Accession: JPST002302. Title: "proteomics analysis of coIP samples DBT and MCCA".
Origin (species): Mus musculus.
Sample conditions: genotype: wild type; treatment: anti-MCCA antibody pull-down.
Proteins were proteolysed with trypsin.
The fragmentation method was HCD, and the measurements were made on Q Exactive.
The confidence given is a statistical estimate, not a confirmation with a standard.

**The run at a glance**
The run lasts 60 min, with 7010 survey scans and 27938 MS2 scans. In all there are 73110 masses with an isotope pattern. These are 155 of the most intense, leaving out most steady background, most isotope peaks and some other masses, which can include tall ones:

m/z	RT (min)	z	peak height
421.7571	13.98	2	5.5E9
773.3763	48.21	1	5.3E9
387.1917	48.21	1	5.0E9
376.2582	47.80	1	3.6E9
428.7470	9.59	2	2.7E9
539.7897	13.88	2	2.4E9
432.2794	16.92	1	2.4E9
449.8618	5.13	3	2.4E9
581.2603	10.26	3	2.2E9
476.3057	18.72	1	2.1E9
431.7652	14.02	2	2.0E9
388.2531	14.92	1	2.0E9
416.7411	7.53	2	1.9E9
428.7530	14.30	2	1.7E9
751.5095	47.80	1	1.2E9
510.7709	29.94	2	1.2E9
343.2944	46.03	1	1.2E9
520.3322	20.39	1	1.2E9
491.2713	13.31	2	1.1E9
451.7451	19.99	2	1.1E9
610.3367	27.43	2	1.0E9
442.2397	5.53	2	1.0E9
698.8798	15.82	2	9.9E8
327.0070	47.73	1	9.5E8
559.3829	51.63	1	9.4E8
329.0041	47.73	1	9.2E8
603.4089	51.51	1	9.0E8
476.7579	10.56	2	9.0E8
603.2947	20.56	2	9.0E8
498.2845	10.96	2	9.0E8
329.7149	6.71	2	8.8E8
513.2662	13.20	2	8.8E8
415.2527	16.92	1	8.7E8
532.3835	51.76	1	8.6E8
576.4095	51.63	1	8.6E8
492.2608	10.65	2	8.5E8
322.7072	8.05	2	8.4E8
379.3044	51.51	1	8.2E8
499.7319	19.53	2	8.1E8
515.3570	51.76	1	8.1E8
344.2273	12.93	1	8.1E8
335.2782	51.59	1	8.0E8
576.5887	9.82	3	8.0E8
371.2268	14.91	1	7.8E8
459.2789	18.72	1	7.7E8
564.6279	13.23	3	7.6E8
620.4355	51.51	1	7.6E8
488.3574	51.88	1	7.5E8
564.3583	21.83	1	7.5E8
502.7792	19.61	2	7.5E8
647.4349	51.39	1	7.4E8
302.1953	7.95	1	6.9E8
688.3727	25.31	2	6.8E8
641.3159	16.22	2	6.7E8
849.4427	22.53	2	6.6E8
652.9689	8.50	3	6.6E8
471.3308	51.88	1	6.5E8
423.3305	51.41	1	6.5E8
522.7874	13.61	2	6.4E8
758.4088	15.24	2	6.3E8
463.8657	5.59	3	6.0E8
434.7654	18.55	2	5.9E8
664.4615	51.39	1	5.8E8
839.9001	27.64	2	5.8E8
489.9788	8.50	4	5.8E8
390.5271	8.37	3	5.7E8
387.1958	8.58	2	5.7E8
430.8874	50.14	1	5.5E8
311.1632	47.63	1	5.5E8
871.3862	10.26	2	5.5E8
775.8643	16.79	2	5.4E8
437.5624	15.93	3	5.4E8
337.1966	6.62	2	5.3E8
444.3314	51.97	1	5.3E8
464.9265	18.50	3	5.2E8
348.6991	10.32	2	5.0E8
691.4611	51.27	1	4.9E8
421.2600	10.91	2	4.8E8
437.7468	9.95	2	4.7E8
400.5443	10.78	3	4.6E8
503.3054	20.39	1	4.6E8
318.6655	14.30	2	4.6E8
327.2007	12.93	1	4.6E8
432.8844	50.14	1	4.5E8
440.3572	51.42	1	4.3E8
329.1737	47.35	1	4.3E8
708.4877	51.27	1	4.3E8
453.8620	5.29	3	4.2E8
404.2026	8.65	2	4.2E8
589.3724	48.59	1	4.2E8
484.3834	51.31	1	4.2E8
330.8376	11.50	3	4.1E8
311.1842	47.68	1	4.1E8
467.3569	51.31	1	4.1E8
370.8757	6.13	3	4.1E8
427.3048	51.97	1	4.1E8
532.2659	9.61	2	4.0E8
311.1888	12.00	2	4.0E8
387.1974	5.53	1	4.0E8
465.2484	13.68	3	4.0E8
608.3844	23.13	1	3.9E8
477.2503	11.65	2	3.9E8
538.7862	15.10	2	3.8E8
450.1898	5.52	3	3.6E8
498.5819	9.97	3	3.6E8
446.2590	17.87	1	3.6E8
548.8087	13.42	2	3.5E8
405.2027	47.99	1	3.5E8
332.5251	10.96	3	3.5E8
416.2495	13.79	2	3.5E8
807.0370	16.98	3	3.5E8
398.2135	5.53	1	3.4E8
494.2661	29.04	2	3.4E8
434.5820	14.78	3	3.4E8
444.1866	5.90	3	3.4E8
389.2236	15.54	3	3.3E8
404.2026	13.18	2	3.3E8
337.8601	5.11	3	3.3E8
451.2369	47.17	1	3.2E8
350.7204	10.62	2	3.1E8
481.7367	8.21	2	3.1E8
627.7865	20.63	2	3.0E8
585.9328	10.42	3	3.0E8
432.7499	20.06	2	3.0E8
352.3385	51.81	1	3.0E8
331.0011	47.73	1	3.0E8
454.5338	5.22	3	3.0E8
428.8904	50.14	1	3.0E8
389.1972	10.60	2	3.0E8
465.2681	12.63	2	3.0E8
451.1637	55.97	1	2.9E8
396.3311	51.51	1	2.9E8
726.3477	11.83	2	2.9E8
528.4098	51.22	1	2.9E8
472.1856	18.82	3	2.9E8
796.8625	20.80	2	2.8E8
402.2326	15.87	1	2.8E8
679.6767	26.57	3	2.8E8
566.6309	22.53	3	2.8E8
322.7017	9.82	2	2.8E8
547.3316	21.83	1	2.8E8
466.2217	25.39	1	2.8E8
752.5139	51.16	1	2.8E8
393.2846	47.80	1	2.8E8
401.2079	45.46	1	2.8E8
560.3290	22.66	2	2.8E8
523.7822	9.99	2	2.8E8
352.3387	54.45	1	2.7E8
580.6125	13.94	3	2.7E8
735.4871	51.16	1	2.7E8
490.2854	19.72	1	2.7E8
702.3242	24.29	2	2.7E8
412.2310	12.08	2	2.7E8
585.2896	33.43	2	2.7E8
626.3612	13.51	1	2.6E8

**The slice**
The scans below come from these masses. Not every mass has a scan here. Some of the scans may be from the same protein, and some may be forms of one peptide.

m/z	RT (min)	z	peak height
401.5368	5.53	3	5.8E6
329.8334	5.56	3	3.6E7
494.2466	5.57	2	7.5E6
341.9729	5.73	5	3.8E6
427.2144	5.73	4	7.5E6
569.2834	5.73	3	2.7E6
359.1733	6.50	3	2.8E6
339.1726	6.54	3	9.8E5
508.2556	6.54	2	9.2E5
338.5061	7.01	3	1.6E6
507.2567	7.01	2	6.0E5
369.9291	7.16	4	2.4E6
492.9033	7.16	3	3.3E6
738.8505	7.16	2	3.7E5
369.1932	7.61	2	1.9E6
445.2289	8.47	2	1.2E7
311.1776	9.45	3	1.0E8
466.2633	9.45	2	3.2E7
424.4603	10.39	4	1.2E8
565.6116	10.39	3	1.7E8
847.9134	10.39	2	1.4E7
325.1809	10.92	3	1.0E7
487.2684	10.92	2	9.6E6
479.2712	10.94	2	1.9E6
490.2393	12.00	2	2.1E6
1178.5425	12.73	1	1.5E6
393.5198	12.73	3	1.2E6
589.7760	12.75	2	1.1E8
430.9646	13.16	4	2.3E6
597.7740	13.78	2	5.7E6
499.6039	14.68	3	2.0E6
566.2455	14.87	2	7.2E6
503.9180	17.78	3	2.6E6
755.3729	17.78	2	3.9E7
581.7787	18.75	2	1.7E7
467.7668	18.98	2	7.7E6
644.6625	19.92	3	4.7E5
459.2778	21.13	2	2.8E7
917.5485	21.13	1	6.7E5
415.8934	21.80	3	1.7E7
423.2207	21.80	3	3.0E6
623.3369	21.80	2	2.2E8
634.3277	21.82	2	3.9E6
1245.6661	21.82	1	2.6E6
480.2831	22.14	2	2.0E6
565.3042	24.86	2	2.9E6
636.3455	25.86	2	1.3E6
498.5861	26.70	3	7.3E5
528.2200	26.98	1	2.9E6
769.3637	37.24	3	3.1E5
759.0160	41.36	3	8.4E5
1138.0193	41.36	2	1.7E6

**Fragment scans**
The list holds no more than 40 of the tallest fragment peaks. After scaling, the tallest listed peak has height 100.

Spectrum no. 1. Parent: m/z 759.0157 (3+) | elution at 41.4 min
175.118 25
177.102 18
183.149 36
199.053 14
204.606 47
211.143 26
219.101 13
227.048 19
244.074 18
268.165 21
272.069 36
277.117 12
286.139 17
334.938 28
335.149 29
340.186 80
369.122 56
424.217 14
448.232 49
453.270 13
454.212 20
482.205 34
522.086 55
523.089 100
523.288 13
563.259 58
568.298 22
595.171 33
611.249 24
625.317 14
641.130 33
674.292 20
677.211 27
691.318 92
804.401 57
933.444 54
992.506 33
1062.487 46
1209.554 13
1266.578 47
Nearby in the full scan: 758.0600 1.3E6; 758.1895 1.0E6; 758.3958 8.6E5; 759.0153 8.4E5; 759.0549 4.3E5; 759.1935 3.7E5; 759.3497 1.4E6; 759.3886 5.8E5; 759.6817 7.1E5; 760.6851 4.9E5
Peak annotations:
175.118 y1
335.149 y2
448.232 y3
563.259 y4
691.318 y5
804.401 y6
933.444 y7
1062.487 y8
1209.554 y9
1266.578 y10
272.069 b2
369.122 b3
482.205 b4
611.249 b5
674.292 y5-NH3
244.074 a2
454.212 a4
183.149 int PL-CO
211.143 int PL
277.117 int FE
286.139 int LDG
340.186 int PLE
453.270 int PLEL
568.298 int PLELD
625.317 int PLELDG
Leading candidate: C(+57.02)Q(-17.03)PLELDGLGFEELQDLC(+57.02)R
Confidence in the match: 0.75

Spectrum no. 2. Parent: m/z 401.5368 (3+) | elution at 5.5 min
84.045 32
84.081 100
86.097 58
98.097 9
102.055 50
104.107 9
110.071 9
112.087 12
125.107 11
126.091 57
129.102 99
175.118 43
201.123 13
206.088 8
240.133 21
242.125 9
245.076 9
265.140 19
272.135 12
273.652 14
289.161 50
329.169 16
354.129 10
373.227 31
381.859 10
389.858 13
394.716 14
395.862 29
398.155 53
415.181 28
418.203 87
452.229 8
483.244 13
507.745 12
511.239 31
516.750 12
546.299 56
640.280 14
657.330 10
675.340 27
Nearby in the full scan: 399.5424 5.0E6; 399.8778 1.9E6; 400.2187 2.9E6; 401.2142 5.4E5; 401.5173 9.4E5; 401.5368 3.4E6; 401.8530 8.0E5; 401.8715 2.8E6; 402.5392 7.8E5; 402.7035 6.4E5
Peak annotations:
175.118 y1
289.161 y2
418.203 y3
546.299 y4
273.652 y4²⁺
675.340 y5
394.716 y6²⁺
452.229 y7²⁺
516.750 y8²⁺
415.181 b3
272.135 y2-NH3
265.140 y4-NH3²⁺
657.330 y5-H2O
329.169 y5-H2O²⁺
507.745 y8-H2O²⁺
398.155 b3-NH3
511.239 b4-NH3
640.280 b5-NH3
395.862 precursor-NH3³⁺
245.076 int ED
84.045 immonium E-H2O
84.081 immonium K-NH3
86.097 immonium L/I
102.055 immonium E
112.087 immonium R-NH3
Leading candidate: (+42.01)-KEDIEKENR
Confidence in the match: 0.85

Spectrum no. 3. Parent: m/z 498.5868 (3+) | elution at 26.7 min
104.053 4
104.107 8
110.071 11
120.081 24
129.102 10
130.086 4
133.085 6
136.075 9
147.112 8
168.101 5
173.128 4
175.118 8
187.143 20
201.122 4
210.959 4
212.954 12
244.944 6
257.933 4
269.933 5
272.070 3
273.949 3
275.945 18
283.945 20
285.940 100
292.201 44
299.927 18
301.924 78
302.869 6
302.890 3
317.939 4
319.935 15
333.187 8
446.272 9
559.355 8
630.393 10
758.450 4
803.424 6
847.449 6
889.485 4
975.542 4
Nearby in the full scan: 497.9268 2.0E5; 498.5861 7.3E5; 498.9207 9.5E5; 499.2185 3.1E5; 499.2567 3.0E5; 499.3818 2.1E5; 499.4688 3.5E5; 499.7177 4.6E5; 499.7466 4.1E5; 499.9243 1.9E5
Peak annotations:
175.118 y1
333.187 y3
446.272 y4
559.355 y5
630.393 y6
758.450 y7
889.485 y8
201.122 b2
173.128 a2
104.053 immonium M
Leading candidate: ISADAM(+15.99)MQALLGTR
Confidence in the match: 0.75
Could also be: ISADAMM(+15.99)QALLGTR - 0.15

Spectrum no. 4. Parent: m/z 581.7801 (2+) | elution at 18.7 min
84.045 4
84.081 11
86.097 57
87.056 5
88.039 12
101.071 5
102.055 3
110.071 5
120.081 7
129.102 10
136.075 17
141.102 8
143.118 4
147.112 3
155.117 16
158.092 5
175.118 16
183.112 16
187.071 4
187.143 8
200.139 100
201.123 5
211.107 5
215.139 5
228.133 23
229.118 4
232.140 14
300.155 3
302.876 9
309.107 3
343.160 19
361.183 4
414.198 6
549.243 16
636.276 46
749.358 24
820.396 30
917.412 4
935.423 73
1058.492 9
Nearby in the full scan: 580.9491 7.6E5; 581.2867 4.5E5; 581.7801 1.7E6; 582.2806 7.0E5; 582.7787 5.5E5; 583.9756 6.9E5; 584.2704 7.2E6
Peak annotations:
175.118 y1
232.140 y2
361.183 y3
549.243 y5
636.276 y6
749.358 y7
820.396 y8
935.423 y9
228.133 b2
343.160 b3
414.198 b4
158.092 y1-NH3
917.412 y9-H2O
211.107 b2-NH3
87.056 a1
200.139 a2
183.112 int LS-H2O
187.071 int DA
201.123 int LS
229.118 int ID
300.155 int IDA
84.045 immonium E-H2O
86.097 immonium L/I
88.039 immonium D
102.055 immonium E
Leading candidate: NIDALSGMEGR
Confidence in the match: 0.99

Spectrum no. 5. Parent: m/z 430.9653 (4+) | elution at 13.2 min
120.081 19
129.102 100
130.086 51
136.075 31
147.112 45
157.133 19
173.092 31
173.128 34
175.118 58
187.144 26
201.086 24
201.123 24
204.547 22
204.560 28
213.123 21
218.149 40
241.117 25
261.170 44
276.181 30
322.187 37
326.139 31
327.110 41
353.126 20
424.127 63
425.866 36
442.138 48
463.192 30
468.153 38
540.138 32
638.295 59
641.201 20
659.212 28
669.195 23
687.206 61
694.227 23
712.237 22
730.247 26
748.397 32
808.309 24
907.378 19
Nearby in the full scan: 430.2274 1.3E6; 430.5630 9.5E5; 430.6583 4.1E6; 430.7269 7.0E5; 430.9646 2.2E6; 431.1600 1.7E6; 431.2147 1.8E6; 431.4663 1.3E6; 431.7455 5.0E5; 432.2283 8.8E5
Peak annotations:
147.112 y1
218.149 y2
241.117 b2
638.295 b10²⁺
425.866 b10³⁺
129.102 y1-H2O
130.086 y1-NH3
201.123 y2-NH3
213.123 a2
136.075 immonium Y
Leading candidate: (+26.02)-VDKVDEERYDVEAK
Confidence in the match: 0.40

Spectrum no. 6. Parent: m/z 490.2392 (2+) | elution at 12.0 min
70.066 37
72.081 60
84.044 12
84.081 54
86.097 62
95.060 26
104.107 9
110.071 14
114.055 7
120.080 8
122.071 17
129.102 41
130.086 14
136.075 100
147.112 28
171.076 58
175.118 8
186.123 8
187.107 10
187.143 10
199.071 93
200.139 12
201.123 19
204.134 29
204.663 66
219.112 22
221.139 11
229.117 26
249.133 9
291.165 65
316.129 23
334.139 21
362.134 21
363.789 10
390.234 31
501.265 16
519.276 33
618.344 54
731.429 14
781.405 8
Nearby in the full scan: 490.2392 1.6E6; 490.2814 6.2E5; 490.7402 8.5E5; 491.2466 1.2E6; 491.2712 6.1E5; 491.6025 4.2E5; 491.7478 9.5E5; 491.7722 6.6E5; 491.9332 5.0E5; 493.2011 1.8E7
Peak annotations:
147.112 y1
204.134 y2
291.165 y3
390.234 y4
519.276 y5
618.344 y6
781.405 y7
199.071 b2
362.134 b3
129.102 y1-H2O
130.086 y1-NH3
186.123 y2-H2O
187.107 y2-NH3
501.265 y5-H2O
114.055 a1
171.076 a2
334.139 a3
201.123 int VE-CO
229.117 int VE
72.081 immonium V
84.044 immonium E-H2O
84.081 immonium K-NH3
136.075 immonium Y
Leading candidate: (+26.02)-DGYVEVSGK
Confidence in the match: 0.90

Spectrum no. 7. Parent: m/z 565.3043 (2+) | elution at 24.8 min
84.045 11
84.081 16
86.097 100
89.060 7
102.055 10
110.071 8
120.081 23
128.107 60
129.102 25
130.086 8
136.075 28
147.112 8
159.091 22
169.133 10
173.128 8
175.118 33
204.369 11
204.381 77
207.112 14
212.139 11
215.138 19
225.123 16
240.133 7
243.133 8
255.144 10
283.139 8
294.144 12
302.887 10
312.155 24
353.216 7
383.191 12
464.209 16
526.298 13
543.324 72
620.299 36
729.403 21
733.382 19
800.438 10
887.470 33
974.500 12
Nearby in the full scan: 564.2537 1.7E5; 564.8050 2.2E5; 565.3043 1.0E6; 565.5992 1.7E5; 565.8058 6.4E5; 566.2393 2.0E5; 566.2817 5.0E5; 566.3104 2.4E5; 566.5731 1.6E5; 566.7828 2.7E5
Peak annotations:
175.118 y1
543.324 y5
729.403 y6
800.438 y7
887.470 y8
974.500 y9
243.133 b2
526.298 y5-NH3
225.123 b2-H2O
312.155 b3-H2O
383.191 b4-H2O
128.107 a1
215.138 a2
86.097 immonium L/I
159.091 immonium W
Leading candidate: (+42.01)-LSSAWPGTLR
Confidence in the match: 0.90

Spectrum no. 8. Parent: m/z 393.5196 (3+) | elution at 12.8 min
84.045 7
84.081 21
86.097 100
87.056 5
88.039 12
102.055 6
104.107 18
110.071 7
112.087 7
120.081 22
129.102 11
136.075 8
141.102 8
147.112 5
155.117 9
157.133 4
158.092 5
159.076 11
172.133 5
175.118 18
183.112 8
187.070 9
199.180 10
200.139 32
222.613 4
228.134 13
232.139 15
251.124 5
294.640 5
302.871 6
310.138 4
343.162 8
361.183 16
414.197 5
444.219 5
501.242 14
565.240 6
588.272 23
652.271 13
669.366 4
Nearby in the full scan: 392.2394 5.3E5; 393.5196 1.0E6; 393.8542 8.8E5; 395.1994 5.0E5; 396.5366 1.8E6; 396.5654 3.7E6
Compared with scan 4, this peptide measures about 15.99 Da heavier. Recurring here: that scan's b2, b3, b4, y1, y2 and y3. Moved by the same mass: that scan's y5 to 565.240, y6 to 652.271.
Peak annotations:
175.118 y1
232.139 y2
361.183 y3
565.240 y5
652.271 y6
228.134 b2
343.162 b3
414.197 b4
158.092 y1-NH3
444.219 y4-CH4SO
501.242 y5-CH4SO
588.272 y6-CH4SO
87.056 a1
200.139 a2
159.076 int DA-CO
187.070 int DA
84.045 immonium E-H2O
86.097 immonium L/I
88.039 immonium D
102.055 immonium E
112.087 immonium R-NH3
Leading candidate: NIDALSGM(+15.99)EGR
Confidence in the match: 0.99

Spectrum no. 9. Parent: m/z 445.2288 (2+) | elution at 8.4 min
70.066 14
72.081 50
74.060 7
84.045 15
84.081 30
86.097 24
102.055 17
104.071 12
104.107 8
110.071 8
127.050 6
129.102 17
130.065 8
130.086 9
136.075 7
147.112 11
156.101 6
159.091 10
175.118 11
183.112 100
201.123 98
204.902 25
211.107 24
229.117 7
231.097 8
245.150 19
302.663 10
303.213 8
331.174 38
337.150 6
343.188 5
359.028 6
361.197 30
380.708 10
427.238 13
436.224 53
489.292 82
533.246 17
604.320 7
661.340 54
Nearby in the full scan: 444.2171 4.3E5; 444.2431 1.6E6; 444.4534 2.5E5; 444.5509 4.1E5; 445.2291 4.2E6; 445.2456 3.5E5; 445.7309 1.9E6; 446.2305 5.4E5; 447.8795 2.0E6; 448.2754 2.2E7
Peak annotations:
147.112 y1
303.213 y2
489.292 y3
604.320 y4
302.663 y4²⁺
661.340 y5
331.174 y5²⁺
380.708 y6²⁺
229.117 b2
129.102 y1-H2O
130.086 y1-NH3
211.107 b2-H2O
102.055 a1
201.123 a2
436.224 precursor-H2O²⁺
343.188 int WR
72.081 immonium V
84.045 immonium E-H2O
84.081 immonium K-NH3
159.091 immonium W
Leading candidate: EVGDWRK
Confidence in the match: 0.99

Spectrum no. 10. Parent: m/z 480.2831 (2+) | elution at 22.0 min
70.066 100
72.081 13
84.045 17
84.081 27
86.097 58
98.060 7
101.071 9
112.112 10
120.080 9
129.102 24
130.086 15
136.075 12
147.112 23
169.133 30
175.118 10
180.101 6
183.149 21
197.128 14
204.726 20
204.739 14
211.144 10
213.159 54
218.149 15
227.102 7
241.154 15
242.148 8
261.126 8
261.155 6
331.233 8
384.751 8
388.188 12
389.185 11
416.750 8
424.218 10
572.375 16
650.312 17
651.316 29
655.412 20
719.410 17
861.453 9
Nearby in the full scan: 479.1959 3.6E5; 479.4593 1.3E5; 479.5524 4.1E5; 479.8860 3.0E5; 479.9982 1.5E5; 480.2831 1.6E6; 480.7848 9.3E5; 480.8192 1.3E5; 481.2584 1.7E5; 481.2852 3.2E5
Peak annotations:
147.112 y1
218.149 y2
331.233 y3
572.375 y5
719.410 y6
416.750 y7²⁺
241.154 b2
388.188 b3
129.102 y1-H2O
130.086 y1-NH3
655.412 y6-CH4SO
384.751 y7-CH4SO²⁺
213.159 a2
389.185 int M(+15.99)LQ
84.045 immonium Q-NH3
84.081 immonium K-NH3
86.097 immonium L/I
101.071 immonium Q
Leading candidate: (+26.02)-TLM(+15.99)LQIAK
Confidence in the match: 0.85

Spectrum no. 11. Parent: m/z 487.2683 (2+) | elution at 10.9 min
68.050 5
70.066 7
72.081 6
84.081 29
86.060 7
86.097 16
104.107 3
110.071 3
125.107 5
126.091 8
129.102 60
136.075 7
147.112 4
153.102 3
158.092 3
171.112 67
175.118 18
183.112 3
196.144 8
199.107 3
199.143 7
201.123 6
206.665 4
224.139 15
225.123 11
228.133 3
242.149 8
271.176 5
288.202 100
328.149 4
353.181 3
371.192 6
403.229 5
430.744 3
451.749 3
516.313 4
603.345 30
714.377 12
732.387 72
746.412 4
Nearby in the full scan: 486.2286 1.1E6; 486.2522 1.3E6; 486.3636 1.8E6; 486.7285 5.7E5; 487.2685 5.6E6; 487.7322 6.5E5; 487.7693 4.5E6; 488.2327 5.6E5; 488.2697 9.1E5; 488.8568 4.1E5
Peak annotations:
175.118 y1
288.202 y2
403.229 y3
516.313 y4
603.345 y5
732.387 y6
430.744 y7²⁺
242.149 b2
371.192 b3
158.092 y1-NH3
271.176 y2-NH3
714.377 y6-H2O
224.139 b2-H2O
225.123 b2-NH3
353.181 b3-H2O
86.060 a1
183.112 int SL-H2O
201.123 int SL
84.081 immonium K-NH3
86.097 immonium L/I
Leading candidate: (+42.01)-AKESLDLR
Confidence in the match: 0.85

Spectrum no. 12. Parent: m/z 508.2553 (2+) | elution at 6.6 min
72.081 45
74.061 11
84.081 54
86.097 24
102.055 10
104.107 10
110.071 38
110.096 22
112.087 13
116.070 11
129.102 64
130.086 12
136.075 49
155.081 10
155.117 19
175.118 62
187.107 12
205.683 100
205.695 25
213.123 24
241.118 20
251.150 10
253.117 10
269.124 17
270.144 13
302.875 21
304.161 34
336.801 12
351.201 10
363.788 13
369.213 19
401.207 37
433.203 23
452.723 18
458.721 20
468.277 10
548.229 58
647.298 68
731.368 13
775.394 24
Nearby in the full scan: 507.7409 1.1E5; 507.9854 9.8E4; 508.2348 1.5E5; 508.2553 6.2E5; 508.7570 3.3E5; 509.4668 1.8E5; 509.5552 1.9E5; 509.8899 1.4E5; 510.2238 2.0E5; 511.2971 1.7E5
Peak annotations:
175.118 y1
304.161 y2
433.203 y3
548.229 y4
647.298 y5
775.394 y6
241.118 b2
369.213 b3
468.277 b4
351.201 b3-H2O
213.123 a2
72.081 immonium V
84.081 immonium K-NH3
102.055 immonium E
112.087 immonium R-NH3
Leading candidate: (+26.02)-VDKVDEER
Confidence in the match: 0.75

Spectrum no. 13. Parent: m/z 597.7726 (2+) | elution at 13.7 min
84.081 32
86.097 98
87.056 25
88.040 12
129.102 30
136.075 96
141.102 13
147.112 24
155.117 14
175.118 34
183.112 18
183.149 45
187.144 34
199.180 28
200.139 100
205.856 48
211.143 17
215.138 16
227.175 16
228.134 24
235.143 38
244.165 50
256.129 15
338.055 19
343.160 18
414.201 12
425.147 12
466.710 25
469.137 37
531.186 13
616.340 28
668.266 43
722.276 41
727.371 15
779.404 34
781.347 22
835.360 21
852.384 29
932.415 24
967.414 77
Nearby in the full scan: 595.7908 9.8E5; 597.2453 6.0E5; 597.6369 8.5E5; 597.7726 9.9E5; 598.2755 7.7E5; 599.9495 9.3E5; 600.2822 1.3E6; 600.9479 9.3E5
Against scan 4, this peptide measures about 31.99 Da heavier. Shared peaks include scan 4's b2, b3, b4 and y1. Moved by the same mass: that scan's y6 to 668.266, y7 to 781.347, y8 to 852.384, y9 to 967.414.
Peak annotations:
175.118 y1
668.266 y6
781.347 y7
852.384 y8
967.414 y9
228.134 b2
343.160 b3
414.201 b4
835.360 y8-NH3
87.056 a1
200.139 a2
86.097 immonium L/I
88.040 immonium D
Leading candidate: NIDALSGM(+31.99)EGR
Confidence in the match: 0.85

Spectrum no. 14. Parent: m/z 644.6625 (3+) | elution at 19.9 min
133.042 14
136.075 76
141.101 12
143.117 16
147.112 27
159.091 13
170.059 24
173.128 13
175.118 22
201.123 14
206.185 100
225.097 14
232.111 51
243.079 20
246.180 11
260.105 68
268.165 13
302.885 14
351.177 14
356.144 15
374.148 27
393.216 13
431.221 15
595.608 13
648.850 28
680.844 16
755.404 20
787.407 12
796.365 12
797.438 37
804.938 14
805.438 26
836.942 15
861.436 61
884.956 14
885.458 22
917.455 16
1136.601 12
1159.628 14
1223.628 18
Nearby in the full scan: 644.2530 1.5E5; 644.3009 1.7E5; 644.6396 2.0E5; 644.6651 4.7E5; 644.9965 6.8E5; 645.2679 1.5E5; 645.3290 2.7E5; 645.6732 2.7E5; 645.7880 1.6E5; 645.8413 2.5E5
Peak annotations:
147.112 y1
246.180 y2
393.216 y3
861.436 y7
431.221 y7²⁺
1136.601 y9
1223.628 y10
680.844 y11²⁺
787.407 y13²⁺
836.942 y14²⁺
260.105 b2
797.438 y7-CH4SO
1159.628 y10-CH4SO
648.850 y11-CH4SO²⁺
755.404 y13-CH4SO²⁺
804.938 y14-CH4SO²⁺
232.111 a2
351.177 int NVH
356.144 int PEE
374.148 int C(+57.02)VN
133.042 immonium C(cam)
805.438 y14-CH4SO²⁺ 13C
Leading candidate: VC(+57.02)VNVHSFKPEELM(+15.99)VK
Confidence in the match: 0.99

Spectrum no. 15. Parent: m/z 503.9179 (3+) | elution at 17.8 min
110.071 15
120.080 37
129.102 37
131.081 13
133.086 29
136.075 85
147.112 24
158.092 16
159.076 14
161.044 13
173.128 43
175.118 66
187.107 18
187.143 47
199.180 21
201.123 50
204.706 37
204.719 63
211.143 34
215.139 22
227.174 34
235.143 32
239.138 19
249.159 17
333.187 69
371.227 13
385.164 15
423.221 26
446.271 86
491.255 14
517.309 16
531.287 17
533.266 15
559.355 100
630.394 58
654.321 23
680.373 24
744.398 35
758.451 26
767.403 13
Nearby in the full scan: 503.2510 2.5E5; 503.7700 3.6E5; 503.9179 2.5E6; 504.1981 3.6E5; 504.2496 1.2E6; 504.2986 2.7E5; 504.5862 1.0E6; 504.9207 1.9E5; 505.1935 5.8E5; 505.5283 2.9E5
Peak annotations:
175.118 y1
333.187 y3
446.271 y4
559.355 y5
630.394 y6
758.451 y7
201.123 b2
158.092 y1-NH3
173.128 a2
Leading candidate: ISADAM(+15.99)M(+15.99)QALLGTR
Confidence in the match: 0.99

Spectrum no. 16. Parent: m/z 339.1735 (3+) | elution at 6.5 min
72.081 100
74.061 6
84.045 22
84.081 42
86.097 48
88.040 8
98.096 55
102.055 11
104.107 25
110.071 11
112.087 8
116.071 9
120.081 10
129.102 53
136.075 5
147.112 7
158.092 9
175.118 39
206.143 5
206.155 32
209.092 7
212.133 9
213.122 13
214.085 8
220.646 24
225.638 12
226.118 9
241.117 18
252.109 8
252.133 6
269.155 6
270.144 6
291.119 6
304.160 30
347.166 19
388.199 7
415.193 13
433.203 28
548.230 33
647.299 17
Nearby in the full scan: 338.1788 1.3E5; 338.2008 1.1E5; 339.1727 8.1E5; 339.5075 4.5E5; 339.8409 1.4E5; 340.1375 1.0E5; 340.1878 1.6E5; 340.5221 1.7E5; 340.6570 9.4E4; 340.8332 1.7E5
Peak annotations:
175.118 y1
304.160 y2
433.203 y3
548.230 y4
647.299 y5
388.199 y6²⁺
241.117 b2
158.092 y1-NH3
415.193 y3-H2O
225.638 b4-H2O²⁺
98.096 a1
213.122 a2
72.081 immonium V
84.045 immonium E-H2O
84.081 immonium K-NH3
88.040 immonium D
102.055 immonium E
112.087 immonium R-NH3
Leading candidate: (+26.02)-VDKVDEER
Confidence in the match: 0.85

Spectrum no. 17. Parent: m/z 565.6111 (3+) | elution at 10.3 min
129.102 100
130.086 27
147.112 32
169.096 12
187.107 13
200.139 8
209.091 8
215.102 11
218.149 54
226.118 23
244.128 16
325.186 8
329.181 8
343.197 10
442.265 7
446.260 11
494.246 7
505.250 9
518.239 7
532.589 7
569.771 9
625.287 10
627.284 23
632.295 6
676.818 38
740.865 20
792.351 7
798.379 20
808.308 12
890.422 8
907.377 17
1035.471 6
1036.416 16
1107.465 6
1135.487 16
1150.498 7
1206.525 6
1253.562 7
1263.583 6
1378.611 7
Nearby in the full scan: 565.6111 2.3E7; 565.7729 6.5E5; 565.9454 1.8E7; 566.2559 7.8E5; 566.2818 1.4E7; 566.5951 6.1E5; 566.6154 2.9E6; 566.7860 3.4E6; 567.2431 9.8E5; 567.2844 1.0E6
Peak annotations:
147.112 y1
218.149 y2
446.260 y4
505.250 y8²⁺
569.771 y9²⁺
1253.562 y10
627.284 y10²⁺
676.818 y11²⁺
740.865 y12²⁺
494.246 y12³⁺
798.379 y13²⁺
532.589 y13³⁺
215.102 b2
343.197 b3
442.265 b4
625.287 b10²⁺
129.102 y1-H2O
130.086 y1-NH3
200.139 y2-H2O
329.181 y3-H2O
325.186 b3-H2O
187.107 a2
244.128 int DK
Leading candidate: VDKVDEERYDVEAK
Confidence in the match: 0.99

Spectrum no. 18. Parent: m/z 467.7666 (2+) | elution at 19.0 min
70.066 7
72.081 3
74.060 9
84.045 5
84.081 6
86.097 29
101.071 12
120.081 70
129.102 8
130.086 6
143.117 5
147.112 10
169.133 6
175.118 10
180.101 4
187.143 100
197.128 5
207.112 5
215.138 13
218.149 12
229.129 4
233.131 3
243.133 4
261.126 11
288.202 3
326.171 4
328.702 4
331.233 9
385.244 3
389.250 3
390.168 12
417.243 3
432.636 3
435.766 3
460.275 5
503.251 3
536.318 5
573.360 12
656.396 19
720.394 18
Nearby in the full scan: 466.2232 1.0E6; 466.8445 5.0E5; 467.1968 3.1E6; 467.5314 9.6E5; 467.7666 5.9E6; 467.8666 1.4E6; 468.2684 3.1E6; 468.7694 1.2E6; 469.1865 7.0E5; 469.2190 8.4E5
Compared with scan 10, the neutral mass is about 25.03 Da lighter. Recurring here: that scan's y1, y2 and y3.
Peak annotations:
147.112 y1
218.149 y2
331.233 y3
460.275 y4
573.360 y5
720.394 y6
417.243 y7²⁺
215.138 b2
129.102 y1-H2O
130.086 y1-NH3
656.396 y6-CH4SO
385.244 y7-CH4SO²⁺
197.128 b2-H2O
74.060 a1
187.143 a2
435.766 precursor-CH4SO²⁺
233.131 int LM(+15.99)-CO
243.133 int LQ(+0.98)
261.126 int LM(+15.99)
390.168 int M(+15.99)LQ(+0.98)
503.251 int LM(+15.99)LQ(+0.98)
84.081 immonium K-NH3
86.097 immonium L/I
Leading candidate: TLM(+15.99)LQ(+0.98)IAK
Confidence in the match: 0.99

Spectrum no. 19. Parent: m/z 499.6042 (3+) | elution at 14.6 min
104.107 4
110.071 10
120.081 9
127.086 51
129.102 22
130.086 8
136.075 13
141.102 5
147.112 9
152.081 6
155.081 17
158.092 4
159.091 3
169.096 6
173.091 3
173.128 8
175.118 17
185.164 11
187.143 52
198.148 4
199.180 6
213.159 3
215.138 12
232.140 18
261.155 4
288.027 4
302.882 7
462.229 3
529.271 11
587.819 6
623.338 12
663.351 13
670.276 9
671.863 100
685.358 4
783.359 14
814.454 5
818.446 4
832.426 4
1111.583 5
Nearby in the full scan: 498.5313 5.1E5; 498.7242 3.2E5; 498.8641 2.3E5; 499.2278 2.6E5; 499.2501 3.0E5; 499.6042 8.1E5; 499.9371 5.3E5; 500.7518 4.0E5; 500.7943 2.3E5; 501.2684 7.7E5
Peak annotations:
175.118 y1
232.140 y2
529.271 y5
685.358 y7
832.426 y8
587.819 y11²⁺
623.338 y12²⁺
671.863 y13²⁺
155.081 b2
158.092 y1-NH3
663.351 y13-NH3²⁺
127.086 a2
141.102 int PA-CO
169.096 int PA
173.091 int AT
120.081 immonium F
Leading candidate: GPPATAR(+14.02)FGVPAEGR
Confidence in the match: 0.85

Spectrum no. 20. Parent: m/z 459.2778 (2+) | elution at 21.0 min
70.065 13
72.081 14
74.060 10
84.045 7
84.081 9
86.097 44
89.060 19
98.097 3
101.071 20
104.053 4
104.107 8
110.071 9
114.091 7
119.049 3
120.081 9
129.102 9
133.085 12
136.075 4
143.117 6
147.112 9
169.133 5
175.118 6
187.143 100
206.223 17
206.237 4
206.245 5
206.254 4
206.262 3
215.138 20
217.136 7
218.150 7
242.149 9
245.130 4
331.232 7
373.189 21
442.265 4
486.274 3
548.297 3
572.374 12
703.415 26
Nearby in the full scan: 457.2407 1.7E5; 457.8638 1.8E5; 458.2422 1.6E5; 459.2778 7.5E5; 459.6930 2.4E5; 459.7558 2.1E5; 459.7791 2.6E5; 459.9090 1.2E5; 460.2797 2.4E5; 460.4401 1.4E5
Relative to scan 18, this peptide measures about 16.98 Da lighter. The peaks in common include that scan's b2, y1, y2 and y3. Shifted by that mass: scan 18's y6 to 703.415.
Peak annotations:
147.112 y1
218.150 y2
331.232 y3
572.374 y5
703.415 y6
215.138 b2
129.102 y1-H2O
442.265 y4-NH3
74.060 a1
187.143 a2
217.136 int LM-CO
242.149 int LQ
245.130 int LM
373.189 int MLQ
486.274 int LMLQ
84.045 immonium Q-NH3
84.081 immonium K-NH3
86.097 immonium L/I
101.071 immonium Q
104.053 immonium M
Leading candidate: TLMLQIAK
Confidence in the match: 0.98

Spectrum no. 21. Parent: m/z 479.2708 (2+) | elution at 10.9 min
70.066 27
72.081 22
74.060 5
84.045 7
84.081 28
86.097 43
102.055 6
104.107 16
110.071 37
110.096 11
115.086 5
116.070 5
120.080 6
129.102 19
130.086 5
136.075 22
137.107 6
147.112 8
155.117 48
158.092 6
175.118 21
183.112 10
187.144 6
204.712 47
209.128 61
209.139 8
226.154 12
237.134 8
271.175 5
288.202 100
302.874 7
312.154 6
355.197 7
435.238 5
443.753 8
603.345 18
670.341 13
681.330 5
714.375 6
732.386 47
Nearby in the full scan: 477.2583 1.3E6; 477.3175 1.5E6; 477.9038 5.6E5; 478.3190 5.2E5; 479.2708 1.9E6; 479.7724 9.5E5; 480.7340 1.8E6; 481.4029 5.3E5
Against scan 11, the neutral mass is about 16.00 Da lighter. Shared peaks include scan 11's y1, y2, y5 and y6. Shifted by that mass: scan 11's b2 to 226.154, b3 to 355.197.
Peak annotations:
175.118 y1
288.202 y2
603.345 y5
732.386 y6
226.154 b2
355.197 b3
670.341 b6
158.092 y1-NH3
271.175 y2-NH3
714.375 y6-H2O
209.128 b2-NH3
70.066 a1
84.045 immonium E-H2O
84.081 immonium K-NH3
86.097 immonium L/I
102.055 immonium E
Leading candidate: (+26.02)-AKESLDLR
Confidence in the match: 0.80

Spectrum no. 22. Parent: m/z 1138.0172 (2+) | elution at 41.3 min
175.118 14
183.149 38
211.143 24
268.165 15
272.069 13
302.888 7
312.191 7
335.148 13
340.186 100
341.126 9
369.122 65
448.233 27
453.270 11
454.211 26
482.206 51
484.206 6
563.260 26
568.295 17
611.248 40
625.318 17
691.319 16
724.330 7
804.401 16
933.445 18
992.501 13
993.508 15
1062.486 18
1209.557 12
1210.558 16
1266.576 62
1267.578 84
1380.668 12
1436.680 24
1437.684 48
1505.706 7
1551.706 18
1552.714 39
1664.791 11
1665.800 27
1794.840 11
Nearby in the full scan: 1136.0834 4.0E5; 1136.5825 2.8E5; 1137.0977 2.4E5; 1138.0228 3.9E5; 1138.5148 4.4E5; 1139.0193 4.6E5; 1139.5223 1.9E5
Peak annotations:
175.118 y1
335.148 y2
448.233 y3
563.260 y4
691.319 y5
804.401 y6
933.445 y7
1062.486 y8
1209.557 y9
1266.576 y10
1436.680 y12
1551.706 y13
1664.791 y14
272.069 b2
369.122 b3
482.206 b4
611.248 b5
724.330 b6
341.126 a3
454.211 a4
183.149 int PL-CO
211.143 int PL
340.186 int PLE
453.270 int PLEL
568.295 int PLELD
625.318 int PLELDG
1210.558 y9 13C
1267.578 y10 13C
Leading candidate: C(+57.02)Q(-17.03)PLELDGLGFEELQDLC(+57.02)R
Confidence in the match: 0.75

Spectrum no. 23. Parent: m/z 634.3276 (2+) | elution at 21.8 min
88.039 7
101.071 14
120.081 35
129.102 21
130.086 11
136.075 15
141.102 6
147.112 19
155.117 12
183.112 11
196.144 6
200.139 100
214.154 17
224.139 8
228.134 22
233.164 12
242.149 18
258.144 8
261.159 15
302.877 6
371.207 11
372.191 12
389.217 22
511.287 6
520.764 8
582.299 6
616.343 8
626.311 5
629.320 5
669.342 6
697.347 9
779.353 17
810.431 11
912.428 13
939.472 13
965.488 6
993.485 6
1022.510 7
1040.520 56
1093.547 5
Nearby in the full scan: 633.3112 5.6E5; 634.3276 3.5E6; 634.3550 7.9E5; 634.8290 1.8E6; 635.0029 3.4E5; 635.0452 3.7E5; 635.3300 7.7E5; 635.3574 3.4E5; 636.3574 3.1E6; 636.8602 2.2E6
Peak annotations:
147.112 y1
626.311 y5
697.347 y6
810.431 y7
939.472 y8
1040.520 y9
520.764 y9²⁺
228.134 b2
779.353 b7
993.485 b9
129.102 y1-H2O
130.086 y1-NH3
258.144 y2-NH3
1022.510 y9-H2O
200.139 a2
965.488 a9
101.071 immonium Q
Leading candidate: NITEIADLTQK with a sodium ion in place of a proton (+21.982 Da); the site is not settled
Confidence in the match: 0.90

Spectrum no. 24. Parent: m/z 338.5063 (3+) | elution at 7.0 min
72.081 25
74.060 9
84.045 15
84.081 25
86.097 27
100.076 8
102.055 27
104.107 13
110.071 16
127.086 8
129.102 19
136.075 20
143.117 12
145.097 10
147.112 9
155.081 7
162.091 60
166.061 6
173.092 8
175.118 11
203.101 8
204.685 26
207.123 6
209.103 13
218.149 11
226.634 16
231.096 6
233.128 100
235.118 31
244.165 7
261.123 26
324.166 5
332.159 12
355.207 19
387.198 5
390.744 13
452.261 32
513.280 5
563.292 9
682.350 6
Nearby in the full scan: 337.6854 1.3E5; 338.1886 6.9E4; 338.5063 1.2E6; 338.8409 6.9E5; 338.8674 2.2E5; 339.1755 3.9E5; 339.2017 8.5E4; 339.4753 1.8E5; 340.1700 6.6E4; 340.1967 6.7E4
Peak annotations:
147.112 y1
74.060 y1²⁺
218.149 y2
355.207 y3
452.261 y4
226.634 y4²⁺
682.350 y6
261.123 b2
332.159 b3
129.102 y1-H2O
563.292 y5-H2O
233.128 a2
145.097 int AT-CO
155.081 int AT-H2O
173.092 int AT
203.101 int TE-CO
207.123 int PH-CO
209.103 int HA
231.096 int TE
235.118 int PH
84.045 immonium E-H2O
84.081 immonium K-NH3
102.055 immonium E
110.071 immonium H
136.075 immonium Y
Leading candidate: (+26.02)-AYATEPHAK
Confidence in the match: 0.85

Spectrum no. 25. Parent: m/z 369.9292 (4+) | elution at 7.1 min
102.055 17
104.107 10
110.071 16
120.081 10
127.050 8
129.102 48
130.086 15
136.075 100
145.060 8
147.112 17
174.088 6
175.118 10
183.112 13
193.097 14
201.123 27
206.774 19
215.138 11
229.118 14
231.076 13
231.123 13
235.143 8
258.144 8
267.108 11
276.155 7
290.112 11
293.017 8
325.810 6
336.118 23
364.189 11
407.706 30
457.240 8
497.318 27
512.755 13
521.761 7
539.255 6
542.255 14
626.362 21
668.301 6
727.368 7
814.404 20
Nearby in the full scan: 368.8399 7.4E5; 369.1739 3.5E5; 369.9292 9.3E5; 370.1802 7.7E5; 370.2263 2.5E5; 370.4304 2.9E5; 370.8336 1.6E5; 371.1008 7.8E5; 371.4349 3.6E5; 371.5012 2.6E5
Peak annotations:
147.112 y1
276.155 y2
542.255 y4
727.368 y6
364.189 y6²⁺
814.404 y7
407.706 y7²⁺
457.240 y8²⁺
521.761 y9²⁺
336.118 b3
129.102 y1-H2O
130.086 y1-NH3
258.144 y2-H2O
512.755 y9-H2O²⁺
145.060 a2
201.123 int VE-CO
229.118 int VE
267.108 int HE
102.055 immonium E
110.071 immonium H
136.075 immonium Y
Leading candidate: DGYVEVSGKHEEK
Confidence in the match: 0.99

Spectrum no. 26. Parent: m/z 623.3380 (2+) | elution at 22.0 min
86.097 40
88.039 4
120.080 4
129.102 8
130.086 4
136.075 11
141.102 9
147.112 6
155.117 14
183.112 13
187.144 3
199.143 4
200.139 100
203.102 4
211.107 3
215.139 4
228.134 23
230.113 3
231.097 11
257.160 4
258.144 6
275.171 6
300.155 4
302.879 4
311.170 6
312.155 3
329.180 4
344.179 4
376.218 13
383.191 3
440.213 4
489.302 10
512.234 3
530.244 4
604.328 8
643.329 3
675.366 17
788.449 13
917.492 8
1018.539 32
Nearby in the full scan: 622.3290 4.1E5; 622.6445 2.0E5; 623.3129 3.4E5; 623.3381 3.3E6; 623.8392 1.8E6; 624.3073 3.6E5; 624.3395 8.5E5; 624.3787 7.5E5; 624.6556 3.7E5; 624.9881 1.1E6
Against scan 23, the neutral mass is about 21.98 Da lighter. The peaks in common include that scan's b2 and y1. Moved by the same mass: that scan's y5 to 604.328, y6 to 675.366, y7 to 788.449, y8 to 917.492, y9 to 1018.539.
Peak annotations:
147.112 y1
275.171 y2
376.218 y3
489.302 y4
604.328 y5
675.366 y6
788.449 y7
917.492 y8
1018.539 y9
228.134 b2
329.180 b3
129.102 y1-H2O
130.086 y1-NH3
257.160 y2-H2O
258.144 y2-NH3
211.107 b2-NH3
311.170 b3-H2O
312.155 b3-NH3
440.213 b4-H2O
200.139 a2
187.144 int IT-CO
203.102 int TE-CO
215.139 int IT
230.113 int TQ
231.097 int TE
300.155 int IAD
344.179 int ITE
86.097 immonium L/I
88.039 immonium D
Leading candidate: NITEIADLTQK
Confidence in the match: 0.99

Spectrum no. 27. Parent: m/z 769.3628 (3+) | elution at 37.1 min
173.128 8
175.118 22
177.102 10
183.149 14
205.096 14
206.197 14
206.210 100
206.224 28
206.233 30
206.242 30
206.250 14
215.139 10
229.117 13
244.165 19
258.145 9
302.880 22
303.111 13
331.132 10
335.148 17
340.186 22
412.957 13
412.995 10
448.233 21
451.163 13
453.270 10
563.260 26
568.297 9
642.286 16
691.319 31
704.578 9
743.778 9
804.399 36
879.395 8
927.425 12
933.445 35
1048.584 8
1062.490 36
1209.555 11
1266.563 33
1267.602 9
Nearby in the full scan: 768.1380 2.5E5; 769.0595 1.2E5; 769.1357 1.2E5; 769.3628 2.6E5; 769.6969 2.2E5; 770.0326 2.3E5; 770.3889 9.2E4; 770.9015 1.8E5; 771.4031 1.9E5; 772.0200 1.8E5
Peak annotations:
175.118 y1
335.148 y2
448.233 y3
563.260 y4
691.319 y5
804.399 y6
933.445 y7
1062.490 y8
1209.555 y9
1266.563 y10
303.111 b2
642.286 b5
927.425 b8
340.186 int PLE
453.270 int PLEL
568.297 int PLELD
Leading candidate: C(+71.04)QPLELDGLGFEELQDLC(+57.02)R
Confidence in the match: 0.75

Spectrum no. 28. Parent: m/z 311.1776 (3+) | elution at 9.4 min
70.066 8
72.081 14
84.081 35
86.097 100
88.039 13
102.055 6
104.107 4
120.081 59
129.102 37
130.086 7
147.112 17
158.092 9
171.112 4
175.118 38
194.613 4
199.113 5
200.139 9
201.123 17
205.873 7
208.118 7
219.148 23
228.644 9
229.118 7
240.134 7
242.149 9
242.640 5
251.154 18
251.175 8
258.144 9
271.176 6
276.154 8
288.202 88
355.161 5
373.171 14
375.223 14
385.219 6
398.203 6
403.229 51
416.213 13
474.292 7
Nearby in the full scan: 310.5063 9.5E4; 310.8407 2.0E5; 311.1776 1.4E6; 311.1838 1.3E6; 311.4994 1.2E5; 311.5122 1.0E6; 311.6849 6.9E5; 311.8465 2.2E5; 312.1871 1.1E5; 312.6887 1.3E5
Against scan 11, the neutral mass is about 42.01 Da lighter. Recurring here: that scan's y1, y2 and y3. Moved by the same mass: that scan's b2 to 200.139.
Peak annotations:
175.118 y1
288.202 y2
403.229 y3
200.139 b2
416.213 b4
158.092 y1-NH3
271.176 y2-NH3
385.219 y3-H2O
398.203 b4-H2O
201.123 int SL
229.118 int LD
240.134 int KE-H2O
258.144 int KE
84.081 immonium K-NH3
86.097 immonium L/I
88.039 immonium D
102.055 immonium E
Leading candidate: AKESLDLR
Confidence in the match: 0.98

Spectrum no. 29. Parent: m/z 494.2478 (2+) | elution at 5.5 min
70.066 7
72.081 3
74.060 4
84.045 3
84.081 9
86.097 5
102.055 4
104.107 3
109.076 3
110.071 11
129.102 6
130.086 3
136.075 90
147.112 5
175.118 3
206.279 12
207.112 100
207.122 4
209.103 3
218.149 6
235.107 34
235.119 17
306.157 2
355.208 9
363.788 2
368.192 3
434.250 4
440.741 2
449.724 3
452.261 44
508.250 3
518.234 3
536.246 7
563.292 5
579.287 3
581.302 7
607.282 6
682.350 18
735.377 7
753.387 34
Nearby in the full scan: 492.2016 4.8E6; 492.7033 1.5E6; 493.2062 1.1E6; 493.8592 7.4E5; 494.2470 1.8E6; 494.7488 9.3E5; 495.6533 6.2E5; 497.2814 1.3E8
Against scan 24, this peptide measures about 26.02 Da lighter. The peaks in common include that scan's y1, y2, y3, y4 and y6. Moved by the same mass: that scan's b2 to 235.107.
Peak annotations:
147.112 y1
218.149 y2
355.208 y3
452.261 y4
581.302 y5
682.350 y6
753.387 y7
235.107 b2
129.102 y1-H2O
130.086 y1-NH3
434.250 y4-H2O
563.292 y5-H2O
735.377 y7-H2O
368.192 y7-H2O²⁺
449.724 y8-H2O²⁺
207.112 a2
207.122 int PH-CO
209.103 int HA
235.119 int PH
306.157 int PHA
70.066 immonium P
74.060 immonium T
84.045 immonium E-H2O
84.081 immonium K-NH3
102.055 immonium E
110.071 immonium H
136.075 immonium Y
Leading candidate: AYATEPHAK
Confidence in the match: 0.99

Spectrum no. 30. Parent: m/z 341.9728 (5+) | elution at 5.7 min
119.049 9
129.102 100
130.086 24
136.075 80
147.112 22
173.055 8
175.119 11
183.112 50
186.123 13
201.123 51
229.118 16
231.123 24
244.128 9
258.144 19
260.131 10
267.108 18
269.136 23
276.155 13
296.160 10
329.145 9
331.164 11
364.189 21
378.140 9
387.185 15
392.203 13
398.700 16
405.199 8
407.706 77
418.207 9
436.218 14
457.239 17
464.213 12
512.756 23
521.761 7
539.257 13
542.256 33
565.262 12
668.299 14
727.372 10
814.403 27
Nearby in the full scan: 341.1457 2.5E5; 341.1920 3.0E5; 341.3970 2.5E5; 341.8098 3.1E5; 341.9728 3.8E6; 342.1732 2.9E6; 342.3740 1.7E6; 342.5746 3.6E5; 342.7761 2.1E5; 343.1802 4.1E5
Compared with scan 25, this peptide measures about 229.14 Da heavier. Recurring here: scan 25's y2, y4, y6, y6²⁺, y7, y7²⁺, y8²⁺ and y9²⁺. Moved by the same mass: scan 25's b3 to 565.262 (b5 here).
Peak annotations:
147.112 y1
276.155 y2
405.199 y3
542.256 y4
727.372 y6
364.189 y6²⁺
814.403 y7
407.706 y7²⁺
457.239 y8²⁺
521.761 y9²⁺
565.262 b5
129.102 y1-H2O
130.086 y1-NH3
258.144 y2-H2O
387.185 y3-H2O
398.700 y7-H2O²⁺
512.756 y9-H2O²⁺
173.055 int DG
186.123 int GK
201.123 int VE-CO
229.118 int VE
244.128 int KD
267.108 int HE
464.213 int KDGY
136.075 immonium Y
Leading candidate: TKDGYVEVSGKHEEK
Confidence in the match: 0.99

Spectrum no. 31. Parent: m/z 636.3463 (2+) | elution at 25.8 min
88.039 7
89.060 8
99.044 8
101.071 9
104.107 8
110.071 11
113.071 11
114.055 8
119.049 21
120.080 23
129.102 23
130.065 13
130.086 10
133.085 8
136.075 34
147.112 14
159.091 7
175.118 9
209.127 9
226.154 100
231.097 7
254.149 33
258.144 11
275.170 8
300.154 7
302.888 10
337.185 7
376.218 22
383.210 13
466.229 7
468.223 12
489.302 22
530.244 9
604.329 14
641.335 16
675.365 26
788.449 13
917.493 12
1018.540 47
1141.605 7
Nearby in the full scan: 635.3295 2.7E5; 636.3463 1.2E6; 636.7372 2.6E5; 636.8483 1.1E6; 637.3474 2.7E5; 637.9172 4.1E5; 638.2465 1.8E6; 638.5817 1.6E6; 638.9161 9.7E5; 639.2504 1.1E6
Relative to scan 26, this peptide measures about 26.02 Da heavier. Recurring here: scan 26's y2, y3, y4, y5, y6, y7, y8 and y9. Moved by the same mass: that scan's b2 to 254.149.
Peak annotations:
147.112 y1
275.170 y2
376.218 y3
489.302 y4
604.329 y5
675.365 y6
788.449 y7
917.493 y8
1018.540 y9
254.149 b2
129.102 y1-H2O
130.086 y1-NH3
258.144 y2-NH3
337.185 b3-H2O
466.229 b4-H2O
113.071 a1
226.154 a2
231.097 int TE
300.154 int IAD
88.039 immonium D
101.071 immonium Q
Leading candidate: (+26.02)-NITEIADLTQK
Confidence in the match: 0.85

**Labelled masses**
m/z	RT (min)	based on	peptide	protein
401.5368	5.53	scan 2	(+42.01)-KEDIEKENR	Tnni3
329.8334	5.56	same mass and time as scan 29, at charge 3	AYATEPHAK	Tnni3
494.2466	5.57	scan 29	AYATEPHAK	Tnni3
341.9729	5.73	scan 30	TKDGYVEVSGKHEEK	Hspb8
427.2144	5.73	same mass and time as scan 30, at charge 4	TKDGYVEVSGKHEEK	Hspb8
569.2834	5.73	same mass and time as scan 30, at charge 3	TKDGYVEVSGKHEEK	Hspb8
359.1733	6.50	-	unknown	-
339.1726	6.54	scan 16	(+26.02)-VDKVDEER	Tnni3
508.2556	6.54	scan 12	(+26.02)-VDKVDEER (uncertain)	Tnni3, if the peptide is right
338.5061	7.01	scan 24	(+26.02)-AYATEPHAK	Tnni3
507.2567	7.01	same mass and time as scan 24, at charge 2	(+26.02)-AYATEPHAK	Tnni3
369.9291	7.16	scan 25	DGYVEVSGKHEEK	Hspb8
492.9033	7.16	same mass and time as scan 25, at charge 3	DGYVEVSGKHEEK	Hspb8
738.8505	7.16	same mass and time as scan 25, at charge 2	DGYVEVSGKHEEK	Hspb8
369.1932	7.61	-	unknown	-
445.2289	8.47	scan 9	EVGDWRK	Tnni3 (or a close relative)
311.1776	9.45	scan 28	AKESLDLR	Tnni3
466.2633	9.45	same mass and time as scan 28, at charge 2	AKESLDLR	Tnni3
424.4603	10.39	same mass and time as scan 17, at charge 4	VDKVDEERYDVEAK	Tnni3
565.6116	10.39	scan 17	VDKVDEERYDVEAK	Tnni3
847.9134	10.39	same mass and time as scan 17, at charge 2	VDKVDEERYDVEAK	Tnni3
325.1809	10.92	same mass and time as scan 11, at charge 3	(+42.01)-AKESLDLR	Tnni3
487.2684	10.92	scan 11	(+42.01)-AKESLDLR	Tnni3
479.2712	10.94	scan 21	(+26.02)-AKESLDLR (uncertain)	Tnni3, if the peptide is right
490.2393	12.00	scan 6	(+26.02)-DGYVEVSGK	Hspb8
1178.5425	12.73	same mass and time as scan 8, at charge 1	NIDALSGM(+15.99)EGR	Tnni3
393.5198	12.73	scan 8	NIDALSGM(+15.99)EGR	Tnni3
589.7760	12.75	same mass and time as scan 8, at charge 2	NIDALSGM(+15.99)EGR	Tnni3
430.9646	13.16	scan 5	(+26.02)-VDKVDEERYDVEAK (only a guess)	Tnni3, if the peptide is right
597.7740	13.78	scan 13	NIDALSGM(+31.99)EGR	Tnni3
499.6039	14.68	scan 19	GPPATAR(+14.02)FGVPAEGR	Hspb8
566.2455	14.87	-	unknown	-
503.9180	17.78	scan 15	ISADAM(+15.99)M(+15.99)QALLGTR	Tnni3
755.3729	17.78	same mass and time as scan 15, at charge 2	ISADAM(+15.99)M(+15.99)QALLGTR	Tnni3
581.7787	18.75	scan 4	NIDALSGMEGR	Tnni3
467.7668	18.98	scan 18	TLM(+15.99)LQ(+0.98)IAK	Tnni3
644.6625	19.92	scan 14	VC(+57.02)VNVHSFKPEELM(+15.99)VK	Hspb8
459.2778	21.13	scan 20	TLMLQIAK	Tnni3
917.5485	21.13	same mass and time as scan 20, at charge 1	TLMLQIAK	Tnni3
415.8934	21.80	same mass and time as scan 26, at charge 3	NITEIADLTQK	Tnni3
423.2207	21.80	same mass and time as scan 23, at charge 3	NITEIADLTQK with a sodium ion in place of a proton (+21.982 Da); the site is not settled	Tnni3
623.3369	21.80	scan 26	NITEIADLTQK	Tnni3
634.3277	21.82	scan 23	NITEIADLTQK plus a sodium ion in place of a proton (+21.982 Da), site not determined	Tnni3
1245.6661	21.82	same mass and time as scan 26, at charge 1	NITEIADLTQK	Tnni3
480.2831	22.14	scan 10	(+26.02)-TLM(+15.99)LQIAK	Tnni3
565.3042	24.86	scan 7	(+42.01)-LSSAWPGTLR	Hspb8
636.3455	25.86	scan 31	(+26.02)-NITEIADLTQK	Tnni3
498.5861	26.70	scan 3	ISADAM(+15.99)MQALLGTR (site uncertain)	Tnni3
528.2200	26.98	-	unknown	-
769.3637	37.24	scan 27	C(+71.04)QPLELDGLGFEELQDLC(+57.02)R (uncertain)	Tnni3, if the peptide is right
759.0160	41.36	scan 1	C(+57.02)Q(-17.03)PLELDGLGFEELQDLC(+57.02)R (uncertain)	Tnni3, if the peptide is right
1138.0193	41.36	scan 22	C(+57.02)Q(-17.03)PLELDGLGFEELQDLC(+57.02)R (uncertain)	Tnni3, if the peptide is right

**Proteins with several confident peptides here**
- Scans 2, 3, 4, 8, 9, 10, 11, 13, 15, 16, 17, 18, 20, 23, 24, 26, 28, 29 and 31: 10 peptides of Troponin I, cardiac muscle (Tnni3, P48787). These scans cover residues 29-37, 52-59, 105-118, 122-132, 150-171 and 179-205 of its 211 residues. 1 of the peptides could also come from a close relative. Scans 1, 5, 12, 21, 22 and 27 may belong here too.
- Scans 6, 7, 14, 19, 25 and 30: 6 peptides of Heat shock protein beta-8 (Hspb8, Q9JK92). These scans cover residues 56-65, 72-86 and 98-128 of its 196 residues.